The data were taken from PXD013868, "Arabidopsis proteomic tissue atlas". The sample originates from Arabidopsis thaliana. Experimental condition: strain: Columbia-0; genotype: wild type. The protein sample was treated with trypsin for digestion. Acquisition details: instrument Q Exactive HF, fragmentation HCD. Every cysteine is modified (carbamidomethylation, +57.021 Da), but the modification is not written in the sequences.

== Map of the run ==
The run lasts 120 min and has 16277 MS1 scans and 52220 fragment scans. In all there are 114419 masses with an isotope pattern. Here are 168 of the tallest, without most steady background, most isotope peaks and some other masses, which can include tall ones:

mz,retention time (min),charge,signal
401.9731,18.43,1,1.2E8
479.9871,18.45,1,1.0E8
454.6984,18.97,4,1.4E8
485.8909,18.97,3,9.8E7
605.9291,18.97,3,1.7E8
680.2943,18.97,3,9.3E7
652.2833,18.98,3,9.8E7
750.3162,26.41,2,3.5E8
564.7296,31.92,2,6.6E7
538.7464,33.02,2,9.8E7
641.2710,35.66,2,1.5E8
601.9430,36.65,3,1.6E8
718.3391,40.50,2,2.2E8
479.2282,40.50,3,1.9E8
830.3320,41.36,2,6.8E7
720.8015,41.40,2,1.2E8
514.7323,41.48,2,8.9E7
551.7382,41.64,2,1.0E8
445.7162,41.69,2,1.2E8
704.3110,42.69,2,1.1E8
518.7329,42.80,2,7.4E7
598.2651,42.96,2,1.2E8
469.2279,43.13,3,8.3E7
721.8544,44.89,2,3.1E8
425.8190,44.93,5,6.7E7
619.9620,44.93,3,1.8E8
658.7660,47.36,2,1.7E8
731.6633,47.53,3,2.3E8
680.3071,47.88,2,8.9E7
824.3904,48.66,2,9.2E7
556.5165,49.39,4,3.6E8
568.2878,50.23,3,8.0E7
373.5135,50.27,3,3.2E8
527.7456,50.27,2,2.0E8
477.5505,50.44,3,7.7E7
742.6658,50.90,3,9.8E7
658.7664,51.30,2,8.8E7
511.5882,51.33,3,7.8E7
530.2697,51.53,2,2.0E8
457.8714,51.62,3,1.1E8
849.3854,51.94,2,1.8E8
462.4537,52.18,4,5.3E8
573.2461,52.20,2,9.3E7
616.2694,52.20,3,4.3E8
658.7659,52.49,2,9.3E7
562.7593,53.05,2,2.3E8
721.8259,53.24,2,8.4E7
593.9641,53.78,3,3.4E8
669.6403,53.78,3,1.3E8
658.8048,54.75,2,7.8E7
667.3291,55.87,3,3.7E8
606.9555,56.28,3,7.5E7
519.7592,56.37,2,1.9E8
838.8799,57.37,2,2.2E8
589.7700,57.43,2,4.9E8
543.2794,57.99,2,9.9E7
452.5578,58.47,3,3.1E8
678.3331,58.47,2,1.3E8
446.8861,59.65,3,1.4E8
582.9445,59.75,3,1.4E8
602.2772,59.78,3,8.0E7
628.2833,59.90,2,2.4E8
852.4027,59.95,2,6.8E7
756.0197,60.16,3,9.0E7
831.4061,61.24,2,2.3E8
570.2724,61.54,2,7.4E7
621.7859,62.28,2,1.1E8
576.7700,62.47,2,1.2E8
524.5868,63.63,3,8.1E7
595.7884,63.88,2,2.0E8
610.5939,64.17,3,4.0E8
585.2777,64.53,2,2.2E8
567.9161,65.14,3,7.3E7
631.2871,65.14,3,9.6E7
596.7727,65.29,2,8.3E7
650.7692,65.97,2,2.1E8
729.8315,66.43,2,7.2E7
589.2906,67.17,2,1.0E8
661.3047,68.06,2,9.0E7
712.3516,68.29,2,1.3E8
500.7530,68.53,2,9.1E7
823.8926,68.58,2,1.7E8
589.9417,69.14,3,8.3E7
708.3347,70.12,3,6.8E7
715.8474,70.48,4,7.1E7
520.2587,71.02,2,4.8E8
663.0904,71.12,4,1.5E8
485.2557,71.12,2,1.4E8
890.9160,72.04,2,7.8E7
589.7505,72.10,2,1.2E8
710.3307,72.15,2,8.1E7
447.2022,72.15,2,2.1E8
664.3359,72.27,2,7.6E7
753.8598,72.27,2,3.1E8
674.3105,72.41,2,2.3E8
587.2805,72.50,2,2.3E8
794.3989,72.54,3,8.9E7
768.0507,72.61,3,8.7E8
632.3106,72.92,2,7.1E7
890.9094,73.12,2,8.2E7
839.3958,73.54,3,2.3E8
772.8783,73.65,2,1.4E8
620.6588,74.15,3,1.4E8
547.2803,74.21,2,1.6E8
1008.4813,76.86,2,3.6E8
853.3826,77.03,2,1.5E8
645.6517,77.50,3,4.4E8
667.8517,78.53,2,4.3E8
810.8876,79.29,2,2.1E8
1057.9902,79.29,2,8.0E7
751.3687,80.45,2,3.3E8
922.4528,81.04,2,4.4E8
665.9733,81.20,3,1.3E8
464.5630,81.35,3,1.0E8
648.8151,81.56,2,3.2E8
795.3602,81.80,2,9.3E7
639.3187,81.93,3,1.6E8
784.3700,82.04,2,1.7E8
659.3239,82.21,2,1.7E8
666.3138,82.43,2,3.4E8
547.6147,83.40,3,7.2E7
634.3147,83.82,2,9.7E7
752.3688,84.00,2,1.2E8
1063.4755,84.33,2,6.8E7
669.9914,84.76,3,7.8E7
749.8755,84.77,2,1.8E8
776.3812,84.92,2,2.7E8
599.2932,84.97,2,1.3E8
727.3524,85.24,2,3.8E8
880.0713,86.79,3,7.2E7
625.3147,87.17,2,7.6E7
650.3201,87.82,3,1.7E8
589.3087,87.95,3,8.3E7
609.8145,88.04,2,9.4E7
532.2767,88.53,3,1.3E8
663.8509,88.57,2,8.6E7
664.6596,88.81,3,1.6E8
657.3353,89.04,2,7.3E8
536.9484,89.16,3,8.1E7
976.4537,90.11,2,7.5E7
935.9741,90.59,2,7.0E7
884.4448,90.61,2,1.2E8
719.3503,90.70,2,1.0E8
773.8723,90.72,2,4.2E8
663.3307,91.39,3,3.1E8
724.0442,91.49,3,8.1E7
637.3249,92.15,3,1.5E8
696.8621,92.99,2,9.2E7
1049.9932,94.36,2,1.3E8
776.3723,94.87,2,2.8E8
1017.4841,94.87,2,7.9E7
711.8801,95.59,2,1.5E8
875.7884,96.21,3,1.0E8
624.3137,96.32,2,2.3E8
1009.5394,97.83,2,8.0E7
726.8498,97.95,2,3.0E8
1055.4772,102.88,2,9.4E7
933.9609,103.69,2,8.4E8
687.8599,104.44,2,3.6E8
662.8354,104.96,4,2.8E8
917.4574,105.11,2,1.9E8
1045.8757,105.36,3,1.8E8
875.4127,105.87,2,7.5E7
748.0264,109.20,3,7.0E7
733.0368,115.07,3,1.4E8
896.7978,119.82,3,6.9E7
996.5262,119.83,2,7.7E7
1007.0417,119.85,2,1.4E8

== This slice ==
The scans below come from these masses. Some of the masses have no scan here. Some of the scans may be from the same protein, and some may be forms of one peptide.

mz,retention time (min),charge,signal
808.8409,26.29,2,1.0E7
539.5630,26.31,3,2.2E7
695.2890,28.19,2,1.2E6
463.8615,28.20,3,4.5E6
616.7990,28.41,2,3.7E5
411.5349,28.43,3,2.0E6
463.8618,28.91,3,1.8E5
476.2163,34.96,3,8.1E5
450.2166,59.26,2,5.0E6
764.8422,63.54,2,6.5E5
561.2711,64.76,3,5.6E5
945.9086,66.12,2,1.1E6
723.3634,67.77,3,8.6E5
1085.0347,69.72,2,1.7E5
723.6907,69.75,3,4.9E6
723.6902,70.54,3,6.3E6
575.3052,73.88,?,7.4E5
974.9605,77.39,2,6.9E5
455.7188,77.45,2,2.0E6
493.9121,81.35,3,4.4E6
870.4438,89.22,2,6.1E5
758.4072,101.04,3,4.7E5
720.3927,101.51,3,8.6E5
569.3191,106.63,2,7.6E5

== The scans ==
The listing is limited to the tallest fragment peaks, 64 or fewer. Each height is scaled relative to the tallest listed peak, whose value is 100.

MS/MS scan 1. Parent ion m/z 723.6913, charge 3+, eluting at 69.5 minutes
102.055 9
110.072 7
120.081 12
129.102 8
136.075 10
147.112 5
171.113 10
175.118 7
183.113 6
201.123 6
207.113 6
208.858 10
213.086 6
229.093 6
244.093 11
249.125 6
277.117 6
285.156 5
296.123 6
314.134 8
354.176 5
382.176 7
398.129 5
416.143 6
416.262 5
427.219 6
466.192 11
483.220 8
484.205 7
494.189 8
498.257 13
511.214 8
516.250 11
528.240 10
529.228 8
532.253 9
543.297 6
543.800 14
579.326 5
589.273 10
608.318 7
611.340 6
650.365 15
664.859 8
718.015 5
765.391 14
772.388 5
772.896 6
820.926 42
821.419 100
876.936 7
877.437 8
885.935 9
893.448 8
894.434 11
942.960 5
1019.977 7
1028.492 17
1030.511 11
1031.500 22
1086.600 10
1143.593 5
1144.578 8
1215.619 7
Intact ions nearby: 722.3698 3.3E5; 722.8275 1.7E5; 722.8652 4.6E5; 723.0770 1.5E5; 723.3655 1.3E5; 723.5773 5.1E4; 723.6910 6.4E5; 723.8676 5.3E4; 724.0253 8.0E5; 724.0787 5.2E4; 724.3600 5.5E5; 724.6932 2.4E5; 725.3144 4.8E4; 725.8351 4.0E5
Rank 1: IGNNEPSELAIHEN[Deamidated]AYGLAR
Reliability: confident
Close rivals: none
Annotation: 102.055 -> imm E, 110.072 -> imm H, 136.075 -> imm Y, 171.113 -> b2, 175.118 -> y1, 229.093 -> int NN, 244.093 -> int NE, 285.156 -> b3, 296.123 -> int EPS-H2O, 314.134 -> int EPS, 382.176 -> b4-NH3, 416.262 -> y4, 427.219 -> int PSEL, 498.257 -> int PSELA, 511.214 -> b5-NH3, 516.250 -> y9^2+, 528.240 -> b5, 579.326 -> y5, 608.318 -> y11^2+, 611.340 -> int PSELAI, 650.365 -> y6, 664.859 -> y12^2+, 718.015 -> parent-NH3^3+, 765.391 -> y7, 772.896 -> y14^2+, 821.419 -> y15^2+, 876.936 -> y16-H2O^2+, 877.437 -> y16-NH3^2+, 885.935 -> y16^2+, 894.434 -> y8, 942.960 -> y17^2+, 1019.977 -> y19-NH3^2+, 1028.492 -> y19^2+, 1031.500 -> y9, 1144.578 -> y10, 1215.619 -> y11

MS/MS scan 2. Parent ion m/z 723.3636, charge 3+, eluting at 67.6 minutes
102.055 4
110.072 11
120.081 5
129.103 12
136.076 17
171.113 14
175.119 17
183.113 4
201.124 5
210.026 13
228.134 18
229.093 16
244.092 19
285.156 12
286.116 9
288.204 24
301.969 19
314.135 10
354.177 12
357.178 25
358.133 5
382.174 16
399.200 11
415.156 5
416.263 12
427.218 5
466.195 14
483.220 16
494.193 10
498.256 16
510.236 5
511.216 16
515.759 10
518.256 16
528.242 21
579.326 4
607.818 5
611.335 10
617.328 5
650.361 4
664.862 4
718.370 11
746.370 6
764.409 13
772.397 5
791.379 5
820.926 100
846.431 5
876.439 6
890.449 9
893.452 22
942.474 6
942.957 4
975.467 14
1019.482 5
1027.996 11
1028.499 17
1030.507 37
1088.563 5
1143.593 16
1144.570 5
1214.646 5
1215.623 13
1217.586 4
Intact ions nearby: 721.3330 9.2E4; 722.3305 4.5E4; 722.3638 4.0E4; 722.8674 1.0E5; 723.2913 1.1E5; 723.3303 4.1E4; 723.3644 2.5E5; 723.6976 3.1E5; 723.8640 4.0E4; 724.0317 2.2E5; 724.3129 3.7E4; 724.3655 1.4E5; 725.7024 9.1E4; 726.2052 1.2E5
Compared with scan 1, this peptide measures about 0.98 Da lighter. Recurring here: scan 1's b2, b3, b5, y1, y4, y5 and y6. Moved by the same mass, divided by the ion's charge: scan 1's y7 to 764.409, y8 to 893.452, y9 to 1030.507, y9^2+ to 515.759, y10 to 1143.593.
Rank 1: IGNNEPSELAIHENAYGLAR
Reliability: confident
Close rivals: none
Annotation: 102.055 -> imm E, 110.072 -> imm H, 136.076 -> imm Y, 171.113 -> b2, 175.119 -> y1, 229.093 -> int NN, 244.092 -> int NE, 285.156 -> b3, 286.116 -> int GNN, 314.135 -> int EPS, 358.133 -> int NNE, 382.174 -> b4-NH3, 399.200 -> b4, 415.156 -> int GNNE, 416.263 -> y4, 427.218 -> int PSEL, 498.256 -> int PSELA, 510.236 -> b5-H2O, 511.216 -> b5-NH3, 515.759 -> y9^2+, 528.242 -> b5, 579.326 -> y5, 607.818 -> y11^2+, 650.361 -> y6, 764.409 -> y7, 772.397 -> y14^2+, 820.926 -> y15^2+, 876.439 -> y16-H2O^2+, 893.452 -> y8, 942.474 -> y17^2+, 1019.482 -> y19-NH3^2+, 1027.996 -> y19^2+, 1028.499 -> y19^2+ isotope, 1030.507 -> y9, 1143.593 -> y10

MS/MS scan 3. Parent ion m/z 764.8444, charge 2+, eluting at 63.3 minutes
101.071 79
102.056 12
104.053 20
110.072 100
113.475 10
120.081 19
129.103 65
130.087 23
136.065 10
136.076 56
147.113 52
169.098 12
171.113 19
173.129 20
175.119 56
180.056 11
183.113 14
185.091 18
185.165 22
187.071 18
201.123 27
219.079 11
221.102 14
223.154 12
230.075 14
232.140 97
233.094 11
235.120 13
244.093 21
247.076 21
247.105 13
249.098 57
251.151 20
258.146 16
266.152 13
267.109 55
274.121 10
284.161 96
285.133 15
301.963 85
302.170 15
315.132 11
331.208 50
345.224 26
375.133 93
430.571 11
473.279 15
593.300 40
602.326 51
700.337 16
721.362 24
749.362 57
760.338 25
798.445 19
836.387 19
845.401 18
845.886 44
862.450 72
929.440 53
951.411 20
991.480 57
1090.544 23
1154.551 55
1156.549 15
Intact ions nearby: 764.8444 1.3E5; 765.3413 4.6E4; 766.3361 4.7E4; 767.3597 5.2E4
Rank 1: MDQYELM[Oxidation]EQIGR
Reliability: confident
Close rivals: none
Annotation: 101.071 -> imm Q, 102.056 -> imm E, 104.053 -> imm M, 136.076 -> imm Y, 175.119 -> y1, 219.079 -> a2, 232.140 -> y2, 247.076 -> b2, 345.224 -> y3, 375.133 -> b3, 473.279 -> y4, 602.326 -> y5, 749.362 -> y6, 798.445 -> y7-CH4SO, 862.450 -> y7, 991.480 -> y8, 1090.544 -> y9-CH4SO, 1154.551 -> y9

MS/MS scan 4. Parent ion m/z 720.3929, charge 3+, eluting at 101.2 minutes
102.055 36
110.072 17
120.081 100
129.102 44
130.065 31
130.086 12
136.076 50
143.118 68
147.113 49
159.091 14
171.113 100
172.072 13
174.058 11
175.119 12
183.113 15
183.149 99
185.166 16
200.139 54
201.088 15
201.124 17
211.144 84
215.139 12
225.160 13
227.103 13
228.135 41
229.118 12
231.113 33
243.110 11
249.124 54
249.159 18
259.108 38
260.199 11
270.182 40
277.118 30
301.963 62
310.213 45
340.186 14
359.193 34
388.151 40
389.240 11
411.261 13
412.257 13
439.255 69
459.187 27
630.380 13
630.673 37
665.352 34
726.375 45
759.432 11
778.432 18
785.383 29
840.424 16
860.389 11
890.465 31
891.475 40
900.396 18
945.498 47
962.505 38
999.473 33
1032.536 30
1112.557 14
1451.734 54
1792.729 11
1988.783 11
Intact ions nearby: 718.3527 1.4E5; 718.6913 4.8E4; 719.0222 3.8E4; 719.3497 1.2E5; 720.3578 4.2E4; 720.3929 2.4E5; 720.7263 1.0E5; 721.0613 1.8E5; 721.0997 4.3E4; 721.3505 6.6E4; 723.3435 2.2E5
Rank 1: GLVPIVEPEILVDGSHDIEK
Reliability: confident
Close rivals: none
Annotation: 102.055 -> imm E, 110.072 -> imm H, 129.102 -> y1-H2O, 130.086 -> y1-NH3, 143.118 -> a2, 147.113 -> y1, 171.113 -> b2, 270.182 -> b3, 310.213 -> int LVP, 340.186 -> int PEI, 389.240 -> y3, 439.255 -> int PIVE, 665.352 -> int PIVEPE, 726.375 -> y13^2+, 785.383 -> y7, 840.424 -> y15^2+, 900.396 -> y8, 945.498 -> y17^2+, 999.473 -> y9, 1112.557 -> y10, 1451.734 -> y13

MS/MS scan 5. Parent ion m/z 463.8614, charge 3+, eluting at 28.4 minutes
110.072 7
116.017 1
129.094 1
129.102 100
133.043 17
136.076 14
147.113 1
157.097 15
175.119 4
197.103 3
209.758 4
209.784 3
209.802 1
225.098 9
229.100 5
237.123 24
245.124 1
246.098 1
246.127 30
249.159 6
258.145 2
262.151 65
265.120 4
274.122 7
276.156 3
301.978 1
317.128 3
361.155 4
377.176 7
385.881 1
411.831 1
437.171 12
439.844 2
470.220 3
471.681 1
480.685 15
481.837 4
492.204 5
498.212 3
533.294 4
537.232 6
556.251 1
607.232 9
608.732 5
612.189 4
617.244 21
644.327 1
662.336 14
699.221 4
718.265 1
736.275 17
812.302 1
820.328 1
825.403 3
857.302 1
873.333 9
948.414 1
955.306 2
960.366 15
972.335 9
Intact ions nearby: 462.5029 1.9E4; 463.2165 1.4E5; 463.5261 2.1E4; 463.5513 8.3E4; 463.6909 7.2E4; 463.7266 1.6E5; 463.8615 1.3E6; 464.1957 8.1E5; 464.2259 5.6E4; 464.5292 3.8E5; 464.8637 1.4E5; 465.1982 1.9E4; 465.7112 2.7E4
Rank 1: GVCLSHEDDDSR
Reliability: confident
Close rivals: none
Annotation: 110.072 -> imm H, 129.102 -> a2, 133.043 -> imm C(cam), 157.097 -> b2, 175.119 -> y1, 197.103 -> int SH-CO, 225.098 -> int SH, 245.124 -> y2-NH3, 246.127 -> int CL-CO, 262.151 -> y2, 274.122 -> int CL, 317.128 -> b3, 361.155 -> int CLS, 377.176 -> y3, 411.831 -> y10^3+, 437.171 -> y7^2+, 471.681 -> y8-H2O^2+, 480.685 -> y8^2+, 492.204 -> y4, 498.212 -> int CLSH, 537.232 -> y9^2+, 607.232 -> y5, 608.732 -> y10-NH3^2+, 617.244 -> y10^2+, 718.265 -> y6-H2O, 736.275 -> y6, 873.333 -> y7, 960.366 -> y8

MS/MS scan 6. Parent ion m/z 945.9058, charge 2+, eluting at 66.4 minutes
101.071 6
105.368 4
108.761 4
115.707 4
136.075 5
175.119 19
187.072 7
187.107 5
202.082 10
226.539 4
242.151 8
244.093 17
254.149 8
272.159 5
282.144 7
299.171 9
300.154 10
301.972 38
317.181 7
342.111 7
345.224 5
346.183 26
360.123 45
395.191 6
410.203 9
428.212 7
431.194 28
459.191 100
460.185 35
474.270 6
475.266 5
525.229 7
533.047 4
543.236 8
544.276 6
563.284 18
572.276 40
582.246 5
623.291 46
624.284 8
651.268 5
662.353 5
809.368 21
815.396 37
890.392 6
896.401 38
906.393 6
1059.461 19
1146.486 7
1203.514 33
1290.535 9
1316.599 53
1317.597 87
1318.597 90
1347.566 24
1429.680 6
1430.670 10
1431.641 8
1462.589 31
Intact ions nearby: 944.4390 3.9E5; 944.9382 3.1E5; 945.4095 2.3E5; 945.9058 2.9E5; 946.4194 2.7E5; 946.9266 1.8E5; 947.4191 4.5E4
Rank 1: EGLQDGSGSYSWYNGNR via the M+1 peak
Reliability: confident
Close rivals: none
Annotation: 101.071 -> imm Q, 136.075 -> imm Y, 175.119 -> y1, 187.072 -> b2, 202.082 -> int GSG, 272.159 -> a3, 282.144 -> b3-H2O, 299.171 -> int GLQ, 300.154 -> b3, 346.183 -> y3, 410.203 -> b4-H2O, 428.212 -> b4, 525.229 -> b5-H2O, 543.236 -> b5, 582.246 -> b6-H2O, 623.291 -> y5, 809.368 -> y6, 896.401 -> y7, 1059.461 -> y8, 1146.486 -> y9, 1203.514 -> y10, 1290.535 -> y11, 1347.566 -> y12, 1462.589 -> y13

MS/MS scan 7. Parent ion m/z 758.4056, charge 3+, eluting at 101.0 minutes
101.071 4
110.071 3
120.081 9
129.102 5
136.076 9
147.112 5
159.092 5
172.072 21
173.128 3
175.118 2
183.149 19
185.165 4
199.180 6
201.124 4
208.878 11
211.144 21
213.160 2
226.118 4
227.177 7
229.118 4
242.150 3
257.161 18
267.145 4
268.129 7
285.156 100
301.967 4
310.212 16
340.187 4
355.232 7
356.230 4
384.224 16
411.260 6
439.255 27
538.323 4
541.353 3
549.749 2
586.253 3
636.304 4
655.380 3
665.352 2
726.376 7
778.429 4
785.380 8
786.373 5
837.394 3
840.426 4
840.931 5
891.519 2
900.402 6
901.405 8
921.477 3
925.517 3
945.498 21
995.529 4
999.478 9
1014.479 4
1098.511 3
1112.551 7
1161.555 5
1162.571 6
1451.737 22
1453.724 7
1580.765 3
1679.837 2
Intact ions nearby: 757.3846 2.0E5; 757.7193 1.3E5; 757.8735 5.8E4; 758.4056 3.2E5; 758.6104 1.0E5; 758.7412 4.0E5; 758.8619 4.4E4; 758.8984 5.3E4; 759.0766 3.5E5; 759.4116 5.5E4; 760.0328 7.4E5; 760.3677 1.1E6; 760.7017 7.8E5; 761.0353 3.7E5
Against scan 4, this peptide measures about 114.04 Da heavier. The peaks in common include scan 4's y7, y8, y9, y10, y13, y13^2+, y15^2+ and y17^2+. Moved by the same mass: scan 4's b2 to 285.156 (b3 here), b3 to 384.224 (b4 here).
Rank 1: NGLVPIVEPEILVDGSHDIEK
Reliability: confident
Close rivals: none
Annotation: 110.071 -> imm H, 129.102 -> y1-H2O, 147.112 -> y1, 172.072 -> b2, 183.149 -> int PI-CO, 185.165 -> int LV-CO, 199.180 -> int IL-CO, 201.124 -> int VE-CO, 211.144 -> int PI, 213.160 -> int LV, 227.177 -> int IL, 229.118 -> int VE, 257.161 -> a3, 267.145 -> b3-H2O, 268.129 -> b3-NH3, 285.156 -> b3, 310.212 -> int LVP, 340.187 -> int PEI, 356.230 -> a4, 384.224 -> b4, 439.255 -> int PIVE, 665.352 -> int PIVEPE, 726.376 -> y13^2+, 785.380 -> y7, 840.426 -> y15^2+, 840.931 -> y15^2+ isotope, 900.402 -> y8, 945.498 -> y17^2+, 999.478 -> y9, 1112.551 -> y10, 1451.737 -> y13, 1580.765 -> y14, 1679.837 -> y15

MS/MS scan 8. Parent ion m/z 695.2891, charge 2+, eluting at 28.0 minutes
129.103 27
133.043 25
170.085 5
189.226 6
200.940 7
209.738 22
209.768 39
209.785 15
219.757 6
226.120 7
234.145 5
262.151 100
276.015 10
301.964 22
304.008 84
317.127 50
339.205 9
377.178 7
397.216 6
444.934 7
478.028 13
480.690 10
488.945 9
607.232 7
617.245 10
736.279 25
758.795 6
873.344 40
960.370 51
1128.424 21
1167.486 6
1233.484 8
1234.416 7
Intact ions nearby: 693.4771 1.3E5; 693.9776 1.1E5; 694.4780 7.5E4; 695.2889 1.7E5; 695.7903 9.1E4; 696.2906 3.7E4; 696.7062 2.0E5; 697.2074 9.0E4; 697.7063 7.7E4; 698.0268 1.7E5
Same neutral mass as scan 5, in a different charge state and at about the same time. Shared peaks include scan 5's y2, y3, y5, y6, y7, y8, y8^2+ and y10^2+.
Rank 1: GVCLSHEDDDSR
Reliability: confident
Close rivals: none
Annotation: 129.103 -> a2, 133.043 -> imm C(cam), 262.151 -> y2, 317.127 -> b3, 377.178 -> y3, 480.690 -> y8^2+, 607.232 -> y5, 617.245 -> y10^2+, 736.279 -> y6, 873.344 -> y7, 960.370 -> y8, 1128.424 -> b10, 1233.484 -> y10

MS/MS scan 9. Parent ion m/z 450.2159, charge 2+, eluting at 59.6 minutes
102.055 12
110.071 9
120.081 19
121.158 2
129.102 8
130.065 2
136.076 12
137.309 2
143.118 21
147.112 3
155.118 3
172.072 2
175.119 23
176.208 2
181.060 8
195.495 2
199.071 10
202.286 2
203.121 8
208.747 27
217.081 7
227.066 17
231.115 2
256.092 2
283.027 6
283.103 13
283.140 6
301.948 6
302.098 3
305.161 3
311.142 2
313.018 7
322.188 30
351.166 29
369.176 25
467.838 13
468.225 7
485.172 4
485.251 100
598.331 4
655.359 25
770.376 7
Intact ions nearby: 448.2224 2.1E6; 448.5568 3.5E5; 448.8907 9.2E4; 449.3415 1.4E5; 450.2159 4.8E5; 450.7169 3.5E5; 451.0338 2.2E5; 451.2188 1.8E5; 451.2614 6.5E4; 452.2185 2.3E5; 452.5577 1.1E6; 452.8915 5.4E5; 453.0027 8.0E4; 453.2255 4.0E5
Rank 1: EDGIYFR
Reliability: confident
Close rivals: none
Annotation: 102.055 -> a1, 120.081 -> imm F, 136.076 -> imm Y, 175.119 -> y1, 217.081 -> a2, 227.066 -> b2-H2O, 302.098 -> b3, 305.161 -> y2-NH3, 322.188 -> y2, 468.225 -> y3-NH3, 485.251 -> y3, 598.331 -> y4, 655.359 -> y5, 770.376 -> y6

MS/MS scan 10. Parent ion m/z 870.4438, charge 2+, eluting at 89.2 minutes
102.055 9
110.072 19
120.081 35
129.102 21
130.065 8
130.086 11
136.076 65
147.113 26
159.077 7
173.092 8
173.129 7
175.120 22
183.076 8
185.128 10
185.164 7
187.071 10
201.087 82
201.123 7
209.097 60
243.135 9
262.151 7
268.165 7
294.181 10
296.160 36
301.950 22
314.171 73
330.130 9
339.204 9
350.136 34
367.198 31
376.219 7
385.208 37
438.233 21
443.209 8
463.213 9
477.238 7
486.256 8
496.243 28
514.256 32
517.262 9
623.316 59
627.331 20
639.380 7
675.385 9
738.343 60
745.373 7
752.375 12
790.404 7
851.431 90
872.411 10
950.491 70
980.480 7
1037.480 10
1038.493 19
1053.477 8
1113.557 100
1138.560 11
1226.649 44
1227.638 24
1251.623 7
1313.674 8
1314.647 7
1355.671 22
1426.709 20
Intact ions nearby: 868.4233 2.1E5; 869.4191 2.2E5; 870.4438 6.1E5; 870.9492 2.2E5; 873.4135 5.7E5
Rank 1: EALAELYVIDGQYQK
Reliability: confident
Close rivals: none
Annotation: 102.055 -> a1, 129.102 -> y1-H2O, 130.086 -> y1-NH3, 136.076 -> imm Y, 147.113 -> y1, 173.092 -> a2, 183.076 -> b2-H2O, 185.128 -> int AL, 201.087 -> b2, 243.135 -> int EL, 296.160 -> b3-H2O, 314.171 -> b3, 367.198 -> b4-H2O, 385.208 -> b4, 438.233 -> y3, 477.238 -> int AELY, 486.256 -> a5, 496.243 -> b5-H2O, 514.256 -> b5, 623.316 -> y5, 627.331 -> b6, 738.343 -> y6, 790.404 -> b7, 851.431 -> y7, 950.491 -> y8, 1113.557 -> y9, 1226.649 -> y10, 1355.671 -> y11, 1426.709 -> y12

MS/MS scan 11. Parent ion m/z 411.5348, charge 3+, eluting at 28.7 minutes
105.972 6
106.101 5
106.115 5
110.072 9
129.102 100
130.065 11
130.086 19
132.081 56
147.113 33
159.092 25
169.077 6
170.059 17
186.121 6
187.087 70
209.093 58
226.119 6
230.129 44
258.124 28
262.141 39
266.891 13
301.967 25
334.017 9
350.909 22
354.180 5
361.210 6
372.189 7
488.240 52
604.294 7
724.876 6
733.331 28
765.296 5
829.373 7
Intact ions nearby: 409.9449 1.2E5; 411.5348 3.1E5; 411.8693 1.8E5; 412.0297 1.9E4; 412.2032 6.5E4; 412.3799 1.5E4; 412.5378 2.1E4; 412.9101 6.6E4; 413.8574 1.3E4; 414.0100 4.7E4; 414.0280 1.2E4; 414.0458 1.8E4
Rank 1: AWGGKEENVDK
Reliability: confident
Close rivals: none
Annotation: 129.102 -> y1-H2O, 130.086 -> y1-NH3, 147.113 -> y1, 159.092 -> imm W, 230.129 -> a2, 258.124 -> b2, 262.141 -> y2, 361.210 -> y3, 372.189 -> int GGKE, 488.240 -> y9^2+, 604.294 -> y5, 733.331 -> y6

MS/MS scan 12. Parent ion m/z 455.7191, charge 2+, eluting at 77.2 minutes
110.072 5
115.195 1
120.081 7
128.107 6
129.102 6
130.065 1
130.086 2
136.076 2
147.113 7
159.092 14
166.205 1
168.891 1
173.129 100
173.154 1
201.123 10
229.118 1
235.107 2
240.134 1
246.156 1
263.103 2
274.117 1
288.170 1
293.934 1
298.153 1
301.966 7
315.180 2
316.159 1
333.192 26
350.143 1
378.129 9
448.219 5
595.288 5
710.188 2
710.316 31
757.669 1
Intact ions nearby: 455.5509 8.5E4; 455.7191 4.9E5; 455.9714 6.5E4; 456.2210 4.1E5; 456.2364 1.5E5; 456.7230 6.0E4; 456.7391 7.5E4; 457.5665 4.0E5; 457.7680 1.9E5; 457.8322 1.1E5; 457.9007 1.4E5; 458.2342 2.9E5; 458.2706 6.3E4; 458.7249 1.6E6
Rank 1: SIDFDWK
Reliability: confident
Close rivals: none
Annotation: 120.081 -> imm F, 129.102 -> y1-H2O, 130.086 -> y1-NH3, 147.113 -> y1, 159.092 -> imm W, 173.129 -> a2, 201.123 -> b2, 229.118 -> int ID, 235.107 -> int DF-CO, 263.103 -> int DF, 315.180 -> y2-H2O, 333.192 -> y2, 378.129 -> int DFD, 448.219 -> y3, 595.288 -> y4, 710.316 -> y5

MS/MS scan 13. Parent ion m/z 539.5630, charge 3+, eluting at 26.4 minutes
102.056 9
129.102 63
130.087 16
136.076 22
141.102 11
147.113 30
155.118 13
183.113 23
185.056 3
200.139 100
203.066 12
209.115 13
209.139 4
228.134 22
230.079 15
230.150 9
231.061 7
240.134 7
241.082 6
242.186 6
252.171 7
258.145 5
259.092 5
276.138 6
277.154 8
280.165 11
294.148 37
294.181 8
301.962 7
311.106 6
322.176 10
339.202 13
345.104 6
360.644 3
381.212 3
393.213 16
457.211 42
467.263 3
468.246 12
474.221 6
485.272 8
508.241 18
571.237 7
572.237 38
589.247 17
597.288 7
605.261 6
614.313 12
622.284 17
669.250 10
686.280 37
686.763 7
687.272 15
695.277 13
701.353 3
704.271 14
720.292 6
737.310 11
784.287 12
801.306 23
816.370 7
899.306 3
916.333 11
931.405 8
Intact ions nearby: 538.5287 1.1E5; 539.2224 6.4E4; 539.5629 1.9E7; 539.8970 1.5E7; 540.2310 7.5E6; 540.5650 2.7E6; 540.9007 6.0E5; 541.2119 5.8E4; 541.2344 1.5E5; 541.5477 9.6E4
Rank 1: NLKEESDDNDYM[Oxidation]K
Reliability: confident
Close rivals: none
Annotation: 102.056 -> imm E, 129.102 -> y1-H2O, 130.087 -> y1-NH3, 136.076 -> imm Y, 147.113 -> y1, 185.056 -> int SD-H2O, 200.139 -> a2, 203.066 -> int SD, 228.134 -> b2, 230.079 -> int DN, 230.150 -> y2-CH4SO, 231.061 -> int DD, 240.134 -> int KE-H2O, 241.082 -> int EE-H2O, 242.186 -> int LK, 258.145 -> int KE, 259.092 -> int EE, 276.138 -> y2-H2O, 294.148 -> y2, 311.106 -> int YM[Oxidation], 339.202 -> b3-NH3, 345.104 -> int DDN, 393.213 -> y3-CH4SO, 457.211 -> y3, 467.263 -> b4-H2O, 468.246 -> b4-NH3, 474.221 -> int KEES, 485.272 -> b4, 508.241 -> y4-CH4SO, 572.237 -> y4, 597.288 -> b5-NH3, 614.313 -> b5, 622.284 -> y5-CH4SO, 669.250 -> y5-NH3, 686.280 -> y5, 686.763 -> y11-NH3^2+, 695.277 -> y11^2+, 737.310 -> y6-CH4SO, 784.287 -> y6-NH3, 801.306 -> y6, 816.370 -> b7, 899.306 -> y7-NH3, 916.333 -> y7, 931.405 -> b8

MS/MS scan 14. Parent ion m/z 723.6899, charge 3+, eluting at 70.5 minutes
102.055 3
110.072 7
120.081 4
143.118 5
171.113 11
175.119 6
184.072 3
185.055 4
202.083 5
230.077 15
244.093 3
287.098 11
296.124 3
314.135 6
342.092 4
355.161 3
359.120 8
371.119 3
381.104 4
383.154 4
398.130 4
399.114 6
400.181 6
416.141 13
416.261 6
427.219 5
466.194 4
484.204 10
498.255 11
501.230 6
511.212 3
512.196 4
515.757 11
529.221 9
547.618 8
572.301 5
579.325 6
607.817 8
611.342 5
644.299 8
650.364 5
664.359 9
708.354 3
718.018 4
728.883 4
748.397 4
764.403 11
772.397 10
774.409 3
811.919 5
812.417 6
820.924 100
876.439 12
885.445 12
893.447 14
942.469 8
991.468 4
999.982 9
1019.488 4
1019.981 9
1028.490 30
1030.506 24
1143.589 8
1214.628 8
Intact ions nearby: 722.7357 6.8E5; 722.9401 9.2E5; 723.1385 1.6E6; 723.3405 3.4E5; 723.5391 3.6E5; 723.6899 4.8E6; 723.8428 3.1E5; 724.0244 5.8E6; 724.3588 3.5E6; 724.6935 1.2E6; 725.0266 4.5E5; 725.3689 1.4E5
Same precursor as scan 1. A modification may sit on another residue here, which would move the fragments between the two sites. Recurring here: scan 1's b2, y1, y4, y5, y6 and y19^2+.
Rank 1: IGN[Deamidated]NEPSELAIHENAYGLAR
Reliability: fairly confident
Close rivals: IGNN[Deamidated]EPSELAIHENAYGLAR, doubtful
The doubt is over which residue is modified.
Annotation under the best match: 102.055 -> imm E, 110.072 -> imm H, 143.118 -> a2, 171.113 -> b2, 175.119 -> y1, 202.083 -> int N[Deamidated]N-CO, 230.077 -> int N[Deamidated]N, 244.093 -> int NE, 287.098 -> int GN[Deamidated]N, 296.124 -> int EPS-H2O, 314.135 -> int EPS, 359.120 -> int N[Deamidated]NE, 383.154 -> b4-NH3, 400.181 -> b4, 416.141 -> int GN[Deamidated]NE, 416.261 -> y4, 427.219 -> int PSEL, 498.255 -> int PSELA, 501.230 -> a5, 511.212 -> b5-H2O, 512.196 -> b5-NH3, 515.757 -> y9^2+, 529.221 -> b5, 572.301 -> y10^2+, 579.325 -> y5, 607.817 -> y11^2+, 611.342 -> int PSELAI, 650.364 -> y6, 664.359 -> y12^2+, 718.018 -> parent-NH3^3+, 728.883 -> y13^2+, 764.403 -> y7, 772.397 -> y14^2+, 811.919 -> y15-H2O^2+, 812.417 -> y15-NH3^2+, 820.924 -> y15^2+, 876.439 -> y16-H2O^2+, 885.445 -> y16^2+, 893.447 -> y8, 942.469 -> y17^2+, 991.468 -> y18-NH3^2+, 999.982 -> y18^2+, 1019.488 -> y19-H2O^2+, 1019.981 -> y19-NH3^2+, 1028.490 -> y19^2+, 1030.506 -> y9, 1143.589 -> y10, 1214.628 -> y11

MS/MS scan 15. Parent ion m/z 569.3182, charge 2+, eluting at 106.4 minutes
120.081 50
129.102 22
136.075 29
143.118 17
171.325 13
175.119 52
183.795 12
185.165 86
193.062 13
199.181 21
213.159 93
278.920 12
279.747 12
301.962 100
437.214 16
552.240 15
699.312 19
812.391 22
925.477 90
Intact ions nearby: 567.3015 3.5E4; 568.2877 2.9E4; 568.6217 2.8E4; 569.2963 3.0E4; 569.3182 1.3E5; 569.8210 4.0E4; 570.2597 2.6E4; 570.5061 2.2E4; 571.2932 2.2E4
Rank 1: IVILFDFDR
Reliability: confident
Close rivals: none
Annotation: 120.081 -> imm F, 175.119 -> y1, 185.165 -> a2, 213.159 -> b2, 437.214 -> y3, 552.240 -> y4, 699.312 -> y5, 812.391 -> y6, 925.477 -> y7

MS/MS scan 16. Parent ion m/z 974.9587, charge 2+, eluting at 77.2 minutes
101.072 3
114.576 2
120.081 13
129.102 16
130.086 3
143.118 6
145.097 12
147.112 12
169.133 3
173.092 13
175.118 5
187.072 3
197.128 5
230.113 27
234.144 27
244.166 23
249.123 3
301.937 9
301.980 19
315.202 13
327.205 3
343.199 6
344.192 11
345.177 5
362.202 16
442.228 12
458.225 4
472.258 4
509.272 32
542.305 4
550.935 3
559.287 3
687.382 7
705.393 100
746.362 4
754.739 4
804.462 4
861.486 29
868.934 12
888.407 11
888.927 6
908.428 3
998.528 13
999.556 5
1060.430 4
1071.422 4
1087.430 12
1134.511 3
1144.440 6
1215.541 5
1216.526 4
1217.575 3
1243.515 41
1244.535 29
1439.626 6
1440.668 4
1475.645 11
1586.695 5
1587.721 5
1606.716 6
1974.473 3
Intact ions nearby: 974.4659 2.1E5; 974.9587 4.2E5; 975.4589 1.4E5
Rank 1: TAGIDDDDFHGVPVFQSK via the M+1 peak
Reliability: confident
Close rivals: none
Annotation: 101.072 -> imm Q, 120.081 -> imm F, 129.102 -> y1-H2O, 130.086 -> y1-NH3, 145.097 -> a2, 147.112 -> y1, 169.133 -> int VP-CO, 173.092 -> b2, 197.128 -> int VP, 230.113 -> b3, 234.144 -> y2, 315.202 -> a4, 343.199 -> b4, 344.192 -> y3-H2O, 345.177 -> y3-NH3, 362.202 -> y3, 458.225 -> b5, 472.258 -> int PVFQ, 509.272 -> y4, 559.287 -> int PVFQS, 687.382 -> y6-H2O, 705.393 -> y6, 804.462 -> y7, 861.486 -> y8, 888.407 -> y16^2+, 998.528 -> y9, 1087.430 -> b10, 1144.440 -> b11, 1243.515 -> b12, 1439.626 -> b14, 1586.695 -> b15, 1587.721 -> y14-H2O

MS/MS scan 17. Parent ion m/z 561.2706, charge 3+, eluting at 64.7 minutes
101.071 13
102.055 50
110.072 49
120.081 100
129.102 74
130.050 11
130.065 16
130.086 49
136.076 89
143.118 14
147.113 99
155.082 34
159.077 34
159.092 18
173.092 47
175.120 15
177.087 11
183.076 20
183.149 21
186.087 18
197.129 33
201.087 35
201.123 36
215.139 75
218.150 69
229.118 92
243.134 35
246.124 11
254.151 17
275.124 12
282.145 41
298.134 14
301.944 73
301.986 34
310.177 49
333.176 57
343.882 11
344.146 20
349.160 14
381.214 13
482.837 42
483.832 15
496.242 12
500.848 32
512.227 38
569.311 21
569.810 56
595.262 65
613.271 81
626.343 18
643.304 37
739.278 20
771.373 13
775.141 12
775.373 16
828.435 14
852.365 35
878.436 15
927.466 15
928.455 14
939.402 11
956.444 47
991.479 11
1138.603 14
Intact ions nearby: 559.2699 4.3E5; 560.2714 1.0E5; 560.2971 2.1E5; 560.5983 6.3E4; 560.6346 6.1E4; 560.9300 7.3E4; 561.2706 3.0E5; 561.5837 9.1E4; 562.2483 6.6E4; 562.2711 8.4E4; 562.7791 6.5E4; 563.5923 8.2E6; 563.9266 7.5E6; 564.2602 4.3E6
Rank 1: HGPGYTIGQQFDAYK
Reliability: confident
Close rivals: none
Annotation: 101.071 -> imm Q, 110.072 -> imm H, 120.081 -> imm F, 129.102 -> y1-H2O, 130.086 -> y1-NH3, 136.076 -> imm Y, 147.113 -> y1, 298.134 -> b6-H2O^2+, 310.177 -> y2, 349.160 -> b4, 381.214 -> y3, 496.242 -> y4, 512.227 -> b5, 595.262 -> b6-H2O, 613.271 -> b6, 643.304 -> y5, 771.373 -> y6, 939.402 -> y8-NH3, 956.444 -> y8

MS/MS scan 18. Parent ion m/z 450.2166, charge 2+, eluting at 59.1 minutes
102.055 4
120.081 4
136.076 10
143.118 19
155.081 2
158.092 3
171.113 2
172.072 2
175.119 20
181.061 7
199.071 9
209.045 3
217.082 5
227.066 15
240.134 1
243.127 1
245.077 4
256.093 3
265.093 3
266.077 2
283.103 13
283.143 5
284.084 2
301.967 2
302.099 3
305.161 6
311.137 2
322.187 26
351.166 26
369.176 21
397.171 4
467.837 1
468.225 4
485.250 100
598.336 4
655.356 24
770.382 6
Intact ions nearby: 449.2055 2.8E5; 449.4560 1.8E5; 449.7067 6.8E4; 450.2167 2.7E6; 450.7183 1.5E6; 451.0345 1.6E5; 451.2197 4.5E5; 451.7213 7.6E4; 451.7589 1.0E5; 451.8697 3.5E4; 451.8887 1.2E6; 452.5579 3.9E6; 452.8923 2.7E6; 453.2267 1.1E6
Same precursor as scan 9. Recurring here: that scan's b3, y1, y2, y3, y4, y5 and y6.
Rank 1: EDGIYFR
Reliability: confident
Close rivals: none
Annotation: 102.055 -> a1, 120.081 -> imm F, 136.076 -> imm Y, 143.118 -> int GI-CO, 158.092 -> y1-NH3, 171.113 -> int GI, 175.119 -> y1, 217.082 -> a2, 227.066 -> b2-H2O, 245.077 -> b2, 283.143 -> int YF-CO, 302.099 -> b3, 305.161 -> y2-NH3, 311.137 -> int YF, 322.187 -> y2, 397.171 -> b4-H2O, 468.225 -> y3-NH3, 485.250 -> y3, 598.336 -> y4, 655.356 -> y5, 770.382 -> y6

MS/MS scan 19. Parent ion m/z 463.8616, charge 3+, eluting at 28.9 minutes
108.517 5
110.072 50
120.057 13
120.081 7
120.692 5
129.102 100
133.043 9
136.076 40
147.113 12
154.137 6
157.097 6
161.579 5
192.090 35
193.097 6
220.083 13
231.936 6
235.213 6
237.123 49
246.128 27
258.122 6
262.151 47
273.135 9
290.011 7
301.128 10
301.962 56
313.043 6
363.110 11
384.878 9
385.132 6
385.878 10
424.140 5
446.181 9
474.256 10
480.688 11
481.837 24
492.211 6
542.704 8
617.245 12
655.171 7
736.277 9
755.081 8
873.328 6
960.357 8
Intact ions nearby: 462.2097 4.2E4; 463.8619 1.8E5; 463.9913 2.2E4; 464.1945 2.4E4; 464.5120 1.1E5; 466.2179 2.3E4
Same precursor as scan 5. The peaks in common include scan 5's b2, y2, y4, y6, y7, y8, y8^2+ and y10^2+.
Rank 1: GVCLSHEDDDSR
Reliability: confident
Close rivals: none
Annotation: 110.072 -> imm H, 129.102 -> a2, 133.043 -> imm C(cam), 157.097 -> b2, 262.151 -> y2, 480.688 -> y8^2+, 492.211 -> y4, 617.245 -> y10^2+, 736.277 -> y6, 873.328 -> y7, 960.357 -> y8

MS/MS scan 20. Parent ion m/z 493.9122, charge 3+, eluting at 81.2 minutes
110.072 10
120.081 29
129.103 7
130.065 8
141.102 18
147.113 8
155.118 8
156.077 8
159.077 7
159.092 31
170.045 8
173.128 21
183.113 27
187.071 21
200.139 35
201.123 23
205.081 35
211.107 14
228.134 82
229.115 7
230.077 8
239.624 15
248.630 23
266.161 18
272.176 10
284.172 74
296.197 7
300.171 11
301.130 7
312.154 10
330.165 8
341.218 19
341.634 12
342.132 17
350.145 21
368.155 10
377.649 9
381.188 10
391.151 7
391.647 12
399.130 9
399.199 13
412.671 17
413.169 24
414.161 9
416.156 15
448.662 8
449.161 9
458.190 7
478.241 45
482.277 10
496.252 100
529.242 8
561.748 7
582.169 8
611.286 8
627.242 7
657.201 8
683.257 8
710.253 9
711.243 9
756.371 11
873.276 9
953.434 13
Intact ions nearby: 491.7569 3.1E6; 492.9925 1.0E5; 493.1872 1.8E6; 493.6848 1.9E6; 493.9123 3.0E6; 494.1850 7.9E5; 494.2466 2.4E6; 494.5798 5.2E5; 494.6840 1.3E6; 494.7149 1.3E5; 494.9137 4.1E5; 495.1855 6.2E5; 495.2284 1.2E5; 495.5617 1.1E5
Rank 1: INIWNDLDPN[Deamidated]HK
Reliability: confident
Close rivals: none
Annotation: 110.072 -> imm H, 129.103 -> y1-H2O, 147.113 -> y1, 159.092 -> imm W, 200.139 -> a2, 211.107 -> b2-NH3, 228.134 -> b2, 230.077 -> int ND, 248.630 -> y4^2+, 266.161 -> y2-H2O, 272.176 -> int IW-CO, 284.172 -> y2, 300.171 -> int IW, 301.130 -> int WN, 341.218 -> b3, 350.145 -> int PN[Deamidated]H, 381.188 -> y3-H2O, 399.199 -> y3, 416.156 -> int WND, 458.190 -> int NDLD, 478.241 -> y4-H2O, 496.252 -> y4, 529.242 -> int IWND, 561.748 -> y9-NH3^2+, 756.371 -> b6, 953.434 -> y8

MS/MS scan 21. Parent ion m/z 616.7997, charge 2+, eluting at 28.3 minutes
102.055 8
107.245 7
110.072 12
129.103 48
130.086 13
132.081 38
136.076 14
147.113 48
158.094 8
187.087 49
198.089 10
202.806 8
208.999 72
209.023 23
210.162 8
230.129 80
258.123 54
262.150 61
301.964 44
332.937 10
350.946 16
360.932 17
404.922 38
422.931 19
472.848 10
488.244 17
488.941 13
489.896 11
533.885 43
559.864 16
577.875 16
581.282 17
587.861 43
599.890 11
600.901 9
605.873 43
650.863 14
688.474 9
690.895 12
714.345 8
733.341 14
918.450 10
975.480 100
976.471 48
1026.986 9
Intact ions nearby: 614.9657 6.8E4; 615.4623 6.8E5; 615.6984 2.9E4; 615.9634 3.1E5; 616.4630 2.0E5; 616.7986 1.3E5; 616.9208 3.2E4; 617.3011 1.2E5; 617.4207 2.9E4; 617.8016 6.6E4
Same neutral mass as scan 11, in a different charge state and at about the same time. Shared peaks include scan 11's b2, y1, y6 and y9^2+.
Rank 1: AWGGKEENVDK
Reliability: confident
Close rivals: none
Annotation: 102.055 -> imm E, 129.103 -> y1-H2O, 130.086 -> y1-NH3, 147.113 -> y1, 230.129 -> a2, 258.123 -> b2, 488.244 -> y9^2+, 581.282 -> y10^2+, 733.341 -> y6, 918.450 -> y8, 975.480 -> y9

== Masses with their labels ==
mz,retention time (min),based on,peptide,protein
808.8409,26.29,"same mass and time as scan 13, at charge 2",NLKEESDDNDYM[Oxidation]K,ANN2
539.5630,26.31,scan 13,NLKEESDDNDYM[Oxidation]K,ANN2
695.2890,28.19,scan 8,GVCLSHEDDDSR,VPS41
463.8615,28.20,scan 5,GVCLSHEDDDSR,VPS41
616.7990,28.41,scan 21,AWGGKEENVDK,FBA4
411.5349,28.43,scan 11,AWGGKEENVDK,FBA4
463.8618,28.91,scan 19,GVCLSHEDDDSR,VPS41
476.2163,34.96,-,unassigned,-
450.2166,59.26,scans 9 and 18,EDGIYFR,S-protein homolog (A0A178W8K8)
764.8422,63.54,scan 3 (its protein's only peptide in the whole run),MDQYELM[Oxidation]EQIGR,NEK5 (rests on one peptide)
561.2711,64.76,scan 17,HGPGYTIGQQFDAYK,S-protein homolog (A0A178W8K8)
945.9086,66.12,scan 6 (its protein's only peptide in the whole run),EGLQDGSGSYSWYNGNR via the M+1 peak,PIP5K8 (rests on one peptide)
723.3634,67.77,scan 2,IGNNEPSELAIHENAYGLAR,FBA4
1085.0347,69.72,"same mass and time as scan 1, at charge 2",IGNNEPSELAIHEN[Deamidated]AYGLAR,FBA4
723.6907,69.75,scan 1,IGNNEPSELAIHEN[Deamidated]AYGLAR,FBA4
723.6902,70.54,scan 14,IGN[Deamidated]NEPSELAIHENAYGLAR (site uncertain),FBA4
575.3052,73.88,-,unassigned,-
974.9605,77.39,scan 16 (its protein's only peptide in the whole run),TAGIDDDDFHGVPVFQSK via the M+1 peak,TIC22L (rests on one peptide)
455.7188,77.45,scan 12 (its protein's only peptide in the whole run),SIDFDWK,PIP5K8 (rests on one peptide)
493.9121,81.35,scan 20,INIWNDLDPN[Deamidated]HK,S-protein homolog (A0A178W8K8)
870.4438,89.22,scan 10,EALAELYVIDGQYQK,VPS41
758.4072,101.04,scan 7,NGLVPIVEPEILVDGSHDIEK,FBA4
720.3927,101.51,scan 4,GLVPIVEPEILVDGSHDIEK,FBA4
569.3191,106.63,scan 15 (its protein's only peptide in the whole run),IVILFDFDR,At4g29530 (rests on one peptide)

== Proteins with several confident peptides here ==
- Scans 1, 2, 4, 7, 11, 14 and 21: 4 peptides of Fructose-bisphosphate aldolase 4, cytosolic (FBA4, F4KGQ0). These scans cover residues 183-202, 210-230 and 342-352 of its 393 residues.
- Scans 5, 8, 10 and 19: 2 peptides of Vacuolar protein sorting-associated protein 41 homolog (VPS41, P93043). These scans cover residues 554-568 and 839-850 of its 980 residues.
- Scans 6 and 12: 2 peptides of Phosphatidylinositol 4-phosphate 5-kinase 8 (PIP5K8, Q8RY89). These scans cover residues 114-130 and 399-405 of its 769 residues.
- Scans 9, 17, 18 and 20: 3 peptides of S-protein homolog (AXX17_At1g28730, A0A178W8K8). These scans cover residues 27-38, 84-98 and 114-120 of its 137 residues.